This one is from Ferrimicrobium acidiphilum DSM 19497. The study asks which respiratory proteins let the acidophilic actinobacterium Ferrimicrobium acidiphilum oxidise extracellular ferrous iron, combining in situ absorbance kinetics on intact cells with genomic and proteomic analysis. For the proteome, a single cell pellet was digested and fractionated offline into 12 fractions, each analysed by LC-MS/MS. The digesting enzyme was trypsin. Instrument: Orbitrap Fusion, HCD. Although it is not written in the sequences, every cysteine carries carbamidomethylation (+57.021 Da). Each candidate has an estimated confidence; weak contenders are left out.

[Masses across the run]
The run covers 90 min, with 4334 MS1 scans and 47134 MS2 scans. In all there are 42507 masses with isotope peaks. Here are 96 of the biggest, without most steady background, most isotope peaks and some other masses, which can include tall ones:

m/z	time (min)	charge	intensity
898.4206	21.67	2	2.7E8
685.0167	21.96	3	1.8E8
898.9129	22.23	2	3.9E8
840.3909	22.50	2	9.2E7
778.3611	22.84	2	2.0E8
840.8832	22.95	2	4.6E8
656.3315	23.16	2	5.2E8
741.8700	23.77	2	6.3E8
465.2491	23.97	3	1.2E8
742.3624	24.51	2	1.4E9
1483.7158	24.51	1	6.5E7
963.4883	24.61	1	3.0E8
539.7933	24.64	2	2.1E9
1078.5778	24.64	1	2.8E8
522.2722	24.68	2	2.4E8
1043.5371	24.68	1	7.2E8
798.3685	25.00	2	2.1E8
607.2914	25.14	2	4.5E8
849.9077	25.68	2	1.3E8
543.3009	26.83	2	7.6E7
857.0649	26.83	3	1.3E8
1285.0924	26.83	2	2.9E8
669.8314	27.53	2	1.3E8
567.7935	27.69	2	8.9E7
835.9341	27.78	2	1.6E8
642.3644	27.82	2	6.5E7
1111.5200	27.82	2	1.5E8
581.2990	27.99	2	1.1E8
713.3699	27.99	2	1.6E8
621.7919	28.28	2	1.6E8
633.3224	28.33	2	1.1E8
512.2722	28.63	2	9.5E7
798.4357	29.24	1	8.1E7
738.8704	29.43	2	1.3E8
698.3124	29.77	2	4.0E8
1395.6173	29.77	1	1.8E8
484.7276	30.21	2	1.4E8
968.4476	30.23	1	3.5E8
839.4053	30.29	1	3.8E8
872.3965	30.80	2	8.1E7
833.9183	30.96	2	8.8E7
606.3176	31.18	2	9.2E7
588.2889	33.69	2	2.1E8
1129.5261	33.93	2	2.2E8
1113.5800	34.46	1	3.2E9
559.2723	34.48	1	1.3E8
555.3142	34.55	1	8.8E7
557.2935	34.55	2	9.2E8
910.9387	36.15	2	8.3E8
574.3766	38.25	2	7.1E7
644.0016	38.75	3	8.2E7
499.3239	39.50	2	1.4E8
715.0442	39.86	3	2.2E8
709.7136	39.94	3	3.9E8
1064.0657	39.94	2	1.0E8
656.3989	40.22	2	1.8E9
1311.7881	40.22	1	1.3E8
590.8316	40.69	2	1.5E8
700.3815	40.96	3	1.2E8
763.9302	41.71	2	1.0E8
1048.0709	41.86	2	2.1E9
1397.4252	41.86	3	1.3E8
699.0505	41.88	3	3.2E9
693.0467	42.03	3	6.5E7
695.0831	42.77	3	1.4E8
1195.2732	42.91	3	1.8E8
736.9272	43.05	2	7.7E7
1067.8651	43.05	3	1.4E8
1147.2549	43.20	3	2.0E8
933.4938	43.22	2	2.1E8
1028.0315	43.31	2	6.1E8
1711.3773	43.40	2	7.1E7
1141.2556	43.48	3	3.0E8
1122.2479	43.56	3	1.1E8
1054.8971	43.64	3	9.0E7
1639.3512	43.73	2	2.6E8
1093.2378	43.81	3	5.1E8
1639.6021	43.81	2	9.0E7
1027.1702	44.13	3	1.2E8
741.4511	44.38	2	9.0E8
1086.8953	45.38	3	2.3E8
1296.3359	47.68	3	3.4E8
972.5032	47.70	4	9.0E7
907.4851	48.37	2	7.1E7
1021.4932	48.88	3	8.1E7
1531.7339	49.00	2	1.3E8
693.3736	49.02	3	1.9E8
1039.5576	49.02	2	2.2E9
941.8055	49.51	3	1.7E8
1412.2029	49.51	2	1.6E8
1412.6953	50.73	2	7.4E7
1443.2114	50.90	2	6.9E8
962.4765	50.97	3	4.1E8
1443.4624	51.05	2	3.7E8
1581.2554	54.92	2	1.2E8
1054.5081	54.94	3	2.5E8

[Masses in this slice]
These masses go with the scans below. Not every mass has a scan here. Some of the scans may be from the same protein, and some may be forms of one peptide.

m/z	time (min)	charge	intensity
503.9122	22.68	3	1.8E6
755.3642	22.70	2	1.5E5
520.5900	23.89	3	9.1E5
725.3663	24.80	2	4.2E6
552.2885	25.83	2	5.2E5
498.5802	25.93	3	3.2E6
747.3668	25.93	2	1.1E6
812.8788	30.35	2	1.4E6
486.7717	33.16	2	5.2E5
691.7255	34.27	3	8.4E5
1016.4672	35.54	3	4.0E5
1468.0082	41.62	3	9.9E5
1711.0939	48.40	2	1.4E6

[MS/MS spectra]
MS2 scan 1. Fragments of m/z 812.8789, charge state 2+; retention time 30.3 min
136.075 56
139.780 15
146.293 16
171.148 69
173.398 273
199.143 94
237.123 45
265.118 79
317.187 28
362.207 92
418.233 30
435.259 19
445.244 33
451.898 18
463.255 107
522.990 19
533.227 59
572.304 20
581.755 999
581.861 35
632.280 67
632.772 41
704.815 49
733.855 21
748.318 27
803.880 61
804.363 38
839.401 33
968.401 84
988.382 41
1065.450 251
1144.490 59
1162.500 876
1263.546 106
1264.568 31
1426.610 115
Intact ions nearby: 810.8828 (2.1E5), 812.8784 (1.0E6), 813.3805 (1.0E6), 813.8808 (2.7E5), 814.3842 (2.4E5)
Identified fragments:
| m/z | ion |
|---|---|
| 748.318 | y6+ |
| 968.401 | y8+ +GY |
| 1065.450 | y9+ +P |
| 533.227 | y9++ |
| 1162.500 | y10+ +P |
| 581.755 | y10++ |
| 1263.546 | y11+ +T |
| 632.280 | y11++ |
| 1426.610 | y12+ +Y |
| 199.143 | b2+ +VV |
| 362.207 | b3+ +Y |
| 463.255 | b4+ +T |
| 1144.490 | y10-H2O+ |
| 445.244 | b4-H2O+ |
| 171.148 | a2+ |
| 435.259 | a4+ |
| 803.880 | prec-H2O++ |
| 804.363 | prec-NH3++ |
| 237.123 | YT-CO internal |
| 265.118 | YT internal |
| 136.075 | imm. Y |
Putative peptide: VVYTPPGYDDDLDR
Confidence in the match: 0.90

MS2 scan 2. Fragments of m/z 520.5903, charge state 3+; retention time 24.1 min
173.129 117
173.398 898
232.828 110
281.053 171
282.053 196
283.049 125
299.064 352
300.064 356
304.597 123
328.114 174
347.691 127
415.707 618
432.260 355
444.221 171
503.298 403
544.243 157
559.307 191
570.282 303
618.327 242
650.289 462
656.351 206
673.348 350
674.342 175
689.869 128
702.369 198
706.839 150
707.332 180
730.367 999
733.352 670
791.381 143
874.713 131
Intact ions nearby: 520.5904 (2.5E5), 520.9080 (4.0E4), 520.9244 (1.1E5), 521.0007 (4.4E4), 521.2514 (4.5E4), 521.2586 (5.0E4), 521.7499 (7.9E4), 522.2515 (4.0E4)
Identified fragments:
| m/z | ion |
|---|---|
| 432.260 | y4+ |
| 503.298 | y5+ +A |
| 618.327 | y6+ +D |
| 733.352 | y7+ +N(+0.98) |
| 415.707 | y8++ +P |
| 444.221 | y9++ +G |
| 559.307 | b5+ |
| 673.348 | b7+ +GG |
| 730.367 | b8+ +G |
| 328.114 | PN(+0.98)D internal |
Putative peptide: GRFPTGGGPN(+0.98)DAGLSR
Confidence in the match: 0.90

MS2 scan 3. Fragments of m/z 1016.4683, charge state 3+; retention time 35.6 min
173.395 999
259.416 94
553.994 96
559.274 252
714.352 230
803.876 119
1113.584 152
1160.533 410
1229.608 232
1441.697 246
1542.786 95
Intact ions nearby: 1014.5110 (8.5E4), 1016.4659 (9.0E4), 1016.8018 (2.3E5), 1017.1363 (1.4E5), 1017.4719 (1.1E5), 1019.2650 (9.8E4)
Identified fragments:
| m/z | ion |
|---|---|
| 714.352 | y6+ |
| 1160.533 | y10+ |
| 803.876 | y14++ |
| 1229.608 | b11+ |
| 1441.697 | b13+ +PD |
Putative peptide: DETIRLDIASDPDPADYPYGEPGQEQR
Confidence in the match: 0.60

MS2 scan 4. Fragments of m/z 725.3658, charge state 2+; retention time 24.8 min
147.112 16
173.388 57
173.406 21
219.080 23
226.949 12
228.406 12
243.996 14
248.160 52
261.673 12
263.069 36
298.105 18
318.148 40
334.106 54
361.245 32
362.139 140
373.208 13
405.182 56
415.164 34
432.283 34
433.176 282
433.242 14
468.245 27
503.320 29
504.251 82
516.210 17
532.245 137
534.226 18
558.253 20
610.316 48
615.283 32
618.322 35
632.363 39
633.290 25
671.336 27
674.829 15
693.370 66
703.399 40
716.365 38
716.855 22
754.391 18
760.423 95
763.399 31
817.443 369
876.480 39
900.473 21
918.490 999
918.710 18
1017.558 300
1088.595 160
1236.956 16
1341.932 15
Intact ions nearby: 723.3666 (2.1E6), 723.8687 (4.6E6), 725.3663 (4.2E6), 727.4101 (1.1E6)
Identified fragments:
| m/z | ion |
|---|---|
| 147.112 | y1+ +K |
| 248.160 | y2+ +T |
| 361.245 | y3+ +I |
| 432.283 | y4+ +A |
| 503.320 | y5+ +A |
| 632.363 | y6+ +E |
| 703.399 | y7+ +A |
| 760.423 | y8+ +G |
| 817.443 | y9+ +G |
| 918.490 | y10+ +T |
| 1017.558 | y11+ +V |
| 1088.595 | y12+ +A |
| 618.322 | y13++ +M(+15.99) |
| 362.139 | b3+ +VDM(+15.99) |
| 433.176 | b4+ +A |
| 532.245 | b5+ +V |
| 633.290 | b6+ +T |
| 900.473 | y10-H2O+ |
| 415.164 | b4-H2O+ |
| 468.245 | b5-CH4SO+ |
| 615.283 | b6-H2O+ |
| 405.182 | a4+ |
| 504.251 | a5+ |
| 693.370 | prec-CH4SO++ |
| 716.365 | prec-H2O++ |
| 716.855 | prec-NH3++ |
| 219.080 | M(+15.99)A internal |
| 263.069 | DM(+15.99) internal |
| 318.148 | M(+15.99)AV internal |
| 334.106 | DM(+15.99)A internal |
Putative peptide: VDM(+15.99)AVTGGAEAAITK
Confidence in the match: 0.99

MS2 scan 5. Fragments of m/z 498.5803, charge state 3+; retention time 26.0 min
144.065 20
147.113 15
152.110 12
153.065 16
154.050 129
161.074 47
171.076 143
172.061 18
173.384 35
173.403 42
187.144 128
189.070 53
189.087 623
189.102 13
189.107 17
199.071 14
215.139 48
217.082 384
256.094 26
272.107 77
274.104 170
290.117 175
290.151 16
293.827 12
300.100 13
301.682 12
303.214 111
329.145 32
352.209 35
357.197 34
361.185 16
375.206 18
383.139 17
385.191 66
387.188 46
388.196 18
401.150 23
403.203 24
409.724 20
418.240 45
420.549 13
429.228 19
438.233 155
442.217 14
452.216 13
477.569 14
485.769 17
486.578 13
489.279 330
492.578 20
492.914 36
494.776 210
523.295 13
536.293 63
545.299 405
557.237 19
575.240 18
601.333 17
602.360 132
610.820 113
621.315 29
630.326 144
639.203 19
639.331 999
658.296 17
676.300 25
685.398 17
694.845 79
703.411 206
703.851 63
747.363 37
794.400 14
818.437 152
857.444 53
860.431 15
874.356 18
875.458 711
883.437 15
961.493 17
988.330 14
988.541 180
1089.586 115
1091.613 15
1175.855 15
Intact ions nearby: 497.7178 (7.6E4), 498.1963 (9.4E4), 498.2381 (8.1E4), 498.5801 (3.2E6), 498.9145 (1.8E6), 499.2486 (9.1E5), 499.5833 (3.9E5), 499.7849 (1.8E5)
Identified fragments:
| m/z | ion |
|---|---|
| 147.113 | y1+ +K |
| 303.214 | y2+ +R |
| 152.110 | y2++ |
| 418.240 | y3+ +D |
| 489.279 | y4+ +A |
| 602.360 | y5+ +I |
| 301.682 | y5++ |
| 703.411 | y6+ +T |
| 352.209 | y6++ |
| 818.437 | y7+ +D |
| 409.724 | y7++ |
| 875.458 | y8+ +G |
| 438.233 | y8++ |
| 988.541 | y9+ +L |
| 494.776 | y9++ |
| 1089.586 | y10+ +T |
| 545.299 | y10++ |
| 610.820 | y11++ +M |
| 639.331 | y12++ +G |
| 703.851 | y13++ +E |
| 217.082 | b2+ +SE |
| 274.104 | b3+ +G |
| 676.300 | b7+ |
| 685.398 | y6-H2O+ |
| 857.444 | y8-H2O+ |
| 429.228 | y8-H2O++ |
| 485.769 | y9-H2O++ |
| 536.293 | y10-H2O++ |
| 630.326 | y12-H2O++ |
| 694.845 | y13-H2O++ |
| 199.071 | b2-H2O+ |
| 256.094 | b3-H2O+ |
| 874.356 | b9-H2O+ |
| 189.087 | a2+ |
| 492.578 | prec-H2O+++ |
| 747.363 | prec++ |
| 161.074 | GM-CO internal |
| 187.144 | TL-CO internal |
| 189.070 | GM internal |
| 215.139 | TL internal |
| 272.107 | GMT-H2O internal |
| 290.117 | GMT internal |
| 387.188 | TLGD internal |
| 403.203 | GMTL internal |
Putative peptide: SEGMTLGDTIADRK
Confidence in the match: 0.99

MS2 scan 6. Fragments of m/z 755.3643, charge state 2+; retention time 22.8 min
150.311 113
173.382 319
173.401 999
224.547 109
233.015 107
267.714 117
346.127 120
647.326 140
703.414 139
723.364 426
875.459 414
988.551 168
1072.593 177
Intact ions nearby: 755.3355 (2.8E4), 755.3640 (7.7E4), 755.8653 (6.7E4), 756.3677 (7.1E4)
Compared with scan 5, this peptide measures about 15.99 Da heavier. Recurring here: that scan's y6+, y8+ and y9+. Moved by the same mass, divided by the ion's charge: scan 5's y12++ to 647.326.
Identified fragments:
| m/z | ion |
|---|---|
| 703.414 | y6+ |
| 875.459 | y8+ +GD |
| 988.551 | y9+ +L |
| 647.326 | y12++ +GM(+15.99)T |
| 723.364 | prec-CH4SO++ |
Putative peptide: SEGM(+15.99)TLGDTIADRK
Confidence in the match: 0.90

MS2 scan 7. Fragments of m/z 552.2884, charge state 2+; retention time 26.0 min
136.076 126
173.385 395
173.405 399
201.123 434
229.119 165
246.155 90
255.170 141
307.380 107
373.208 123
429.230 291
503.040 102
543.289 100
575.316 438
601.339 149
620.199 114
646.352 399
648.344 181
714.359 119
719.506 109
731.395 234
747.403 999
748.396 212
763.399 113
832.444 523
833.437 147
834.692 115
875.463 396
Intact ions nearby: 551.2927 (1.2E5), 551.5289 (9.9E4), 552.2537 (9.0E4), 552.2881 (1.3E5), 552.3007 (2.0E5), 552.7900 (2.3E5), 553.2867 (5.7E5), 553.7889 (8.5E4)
Identified fragments:
| m/z | ion |
|---|---|
| 246.155 | y2+ +AR |
| 575.316 | y5+ +SEL |
| 646.352 | y6+ +A |
| 747.403 | y7+ +T |
| 875.463 | y8+ +Q |
| 229.119 | b2+ +DL |
| 429.230 | y8-H2O++ |
| 201.123 | a2+ |
| 543.289 | prec-H2O++ |
Putative peptide: DLQTASELAR
Confidence in the match: 0.99

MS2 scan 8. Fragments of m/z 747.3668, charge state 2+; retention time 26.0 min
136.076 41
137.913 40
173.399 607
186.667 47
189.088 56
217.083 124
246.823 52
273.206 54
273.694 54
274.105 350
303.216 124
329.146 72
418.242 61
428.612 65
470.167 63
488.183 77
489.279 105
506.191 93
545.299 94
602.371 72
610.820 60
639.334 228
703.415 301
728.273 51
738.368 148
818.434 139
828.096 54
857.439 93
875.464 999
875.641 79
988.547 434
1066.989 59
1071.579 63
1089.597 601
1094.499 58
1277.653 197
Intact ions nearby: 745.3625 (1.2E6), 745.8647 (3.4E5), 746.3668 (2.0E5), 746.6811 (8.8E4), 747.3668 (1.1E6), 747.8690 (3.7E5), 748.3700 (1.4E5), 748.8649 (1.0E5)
Same neutral mass as scan 5, at another charge and at about the same time. Recurring here: that scan's y6+, y7+, y8+, y9+, y10+, y10++, y11++ and y12++.
Identified fragments:
| m/z | ion |
|---|---|
| 303.216 | y2+ +RK |
| 418.242 | y3+ +D |
| 489.279 | y4+ +A |
| 602.371 | y5+ +I |
| 703.415 | y6+ +T |
| 818.434 | y7+ +D |
| 875.464 | y8+ +G |
| 988.547 | y9+ +L |
| 1089.597 | y10+ +T |
| 545.299 | y10++ |
| 610.820 | y11++ +M |
| 1277.653 | y12+ +G |
| 639.334 | y12++ |
| 217.083 | b2+ +SE |
| 274.105 | b3+ +G |
| 506.191 | b5+ +MT |
| 857.439 | y8-H2O+ |
| 1071.579 | y10-H2O+ |
| 488.183 | b5-H2O+ |
| 189.088 | a2+ |
| 738.368 | prec-H2O++ |
Putative peptide: SEGMTLGDTIADRK
Confidence in the match: 0.99

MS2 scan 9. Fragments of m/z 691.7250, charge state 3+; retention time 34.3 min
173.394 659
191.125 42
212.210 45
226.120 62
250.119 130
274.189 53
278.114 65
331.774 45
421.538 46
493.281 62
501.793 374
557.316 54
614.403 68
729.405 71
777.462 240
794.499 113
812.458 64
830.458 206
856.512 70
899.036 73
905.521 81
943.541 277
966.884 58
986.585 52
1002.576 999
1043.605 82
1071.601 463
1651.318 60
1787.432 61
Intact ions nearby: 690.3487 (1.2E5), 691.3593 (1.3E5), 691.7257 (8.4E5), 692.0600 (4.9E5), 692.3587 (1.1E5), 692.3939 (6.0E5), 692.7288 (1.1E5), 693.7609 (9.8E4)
Identified fragments:
| m/z | ion |
|---|---|
| 274.189 | y2+ +VR |
| 614.403 | y5+ +NLL |
| 777.462 | y6+ +Y |
| 905.521 | y7+ +Q |
| 1002.576 | y8+ +P |
| 501.793 | y8++ |
| 278.114 | b2+ +NY |
| 729.405 | b6+ |
| 830.458 | b7+ +T |
| 943.541 | b8+ +L |
| 1071.601 | b9+ +Q |
| 493.281 | y8-NH3++ |
| 557.316 | y9-NH3++ |
| 812.458 | b7-H2O+ |
| 250.119 | a2+ |
| 1043.605 | a9+ |
| 226.120 | QP internal |
Putative peptide: NYVRPVTLQPQYNLLVR
Confidence in the match: 0.99

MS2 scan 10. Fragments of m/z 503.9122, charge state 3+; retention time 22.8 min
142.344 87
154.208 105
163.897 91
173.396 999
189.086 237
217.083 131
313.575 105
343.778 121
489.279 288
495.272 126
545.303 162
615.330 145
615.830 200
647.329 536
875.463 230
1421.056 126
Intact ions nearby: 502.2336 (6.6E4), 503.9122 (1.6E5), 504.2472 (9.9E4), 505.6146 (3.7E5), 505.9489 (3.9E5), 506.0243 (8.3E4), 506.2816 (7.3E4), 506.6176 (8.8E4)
Compared with scan 5, this peptide measures about 16.00 Da heavier. Recurring here: that scan's b2+, y4+, y8+ and y10++. Shifted by that mass, divided by the ion's charge: scan 5's y12++ to 647.329.
Identified fragments:
| m/z | ion |
|---|---|
| 489.279 | y4+ |
| 875.463 | y8+ |
| 545.303 | y10++ +TL |
| 647.329 | y12++ +GM(+15.99) |
| 217.083 | b2+ +SE |
| 615.330 | y12-CH4SO++ |
| 189.086 | a2+ |
| 615.830 | y12-CH4SO++ 13C |
Putative peptide: SEGM(+15.99)TLGDTIADRK
Confidence in the match: 0.90

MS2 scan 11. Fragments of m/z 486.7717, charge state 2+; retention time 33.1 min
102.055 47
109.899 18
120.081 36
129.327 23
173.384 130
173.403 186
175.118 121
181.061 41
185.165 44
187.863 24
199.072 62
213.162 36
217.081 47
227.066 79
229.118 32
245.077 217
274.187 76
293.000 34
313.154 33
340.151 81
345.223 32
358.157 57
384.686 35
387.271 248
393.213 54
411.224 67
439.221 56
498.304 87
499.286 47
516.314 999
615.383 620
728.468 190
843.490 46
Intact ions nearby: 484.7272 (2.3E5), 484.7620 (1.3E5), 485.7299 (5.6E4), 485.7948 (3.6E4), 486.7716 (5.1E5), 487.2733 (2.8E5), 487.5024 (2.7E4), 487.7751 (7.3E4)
Identified fragments:
| m/z | ion |
|---|---|
| 175.118 | y1+ +R |
| 274.187 | y2+ +V |
| 387.271 | y3+ +L |
| 516.314 | y4+ +E |
| 615.383 | y5+ +V |
| 728.468 | y6+ +L |
| 843.490 | y7+ +D |
| 245.077 | b2+ +ED |
| 358.157 | b3+ +L |
| 498.304 | y4-H2O+ |
| 499.286 | y4-NH3+ |
| 227.066 | b2-H2O+ |
| 340.151 | b3-H2O+ |
| 439.221 | b4-H2O+ |
| 102.055 | a1+ |
| 217.081 | a2+ |
| 185.165 | LV-CO internal |
| 213.162 | LV internal |
| 229.118 | DL internal |
Putative peptide: EDLVELVR
Confidence in the match: 0.99

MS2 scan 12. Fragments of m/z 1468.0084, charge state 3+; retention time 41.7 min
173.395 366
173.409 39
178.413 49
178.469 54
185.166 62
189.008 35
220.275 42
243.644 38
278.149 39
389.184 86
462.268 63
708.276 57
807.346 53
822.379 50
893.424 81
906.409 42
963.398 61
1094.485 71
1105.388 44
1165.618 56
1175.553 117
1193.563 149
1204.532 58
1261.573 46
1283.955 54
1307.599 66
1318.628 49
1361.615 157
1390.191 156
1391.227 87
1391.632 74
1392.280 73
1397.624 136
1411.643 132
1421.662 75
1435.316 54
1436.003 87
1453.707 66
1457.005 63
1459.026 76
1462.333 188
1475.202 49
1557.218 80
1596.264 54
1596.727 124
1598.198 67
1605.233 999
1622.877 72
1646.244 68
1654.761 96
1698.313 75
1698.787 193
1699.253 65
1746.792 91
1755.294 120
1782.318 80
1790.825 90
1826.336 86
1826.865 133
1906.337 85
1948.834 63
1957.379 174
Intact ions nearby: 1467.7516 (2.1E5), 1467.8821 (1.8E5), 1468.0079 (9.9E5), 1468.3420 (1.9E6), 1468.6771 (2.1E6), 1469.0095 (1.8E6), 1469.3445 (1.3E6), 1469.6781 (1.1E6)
Identified fragments: none made
Putative peptide: no peptide assigned

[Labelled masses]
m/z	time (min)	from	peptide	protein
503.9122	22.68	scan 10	SEGM(+15.99)TLGDTIADRK	sigD
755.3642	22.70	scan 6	SEGM(+15.99)TLGDTIADRK	sigD
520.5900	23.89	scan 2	GRFPTGGGPN(+0.98)DAGLSR	gpr4
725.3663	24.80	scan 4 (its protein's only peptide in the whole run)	VDM(+15.99)AVTGGAEAAITK	fabF2 (rests on one peptide)
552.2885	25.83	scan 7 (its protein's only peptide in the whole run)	DLQTASELAR	gmr4 (rests on one peptide)
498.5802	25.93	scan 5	SEGMTLGDTIADRK	sigD
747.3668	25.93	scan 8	SEGMTLGDTIADRK	sigD
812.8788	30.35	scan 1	VVYTPPGYDDDLDR	axe1-6A
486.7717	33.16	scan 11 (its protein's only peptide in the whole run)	EDLVELVR	furA (rests on one peptide)
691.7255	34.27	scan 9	NYVRPVTLQPQYNLLVR	gpr4
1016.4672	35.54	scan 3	DETIRLDIASDPDPADYPYGEPGQEQR (uncertain)	gpr4, if the peptide is right
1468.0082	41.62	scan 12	unknown	-
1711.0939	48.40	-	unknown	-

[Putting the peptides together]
- Scans 2 and 9: 2 peptides of L-glyceraldehyde 3-phosphate reductase (gpr4, A0A0D8FRD9). These scans cover residues 84-99 and 172-188 of its 345 residues. Scan 3 may belong here too.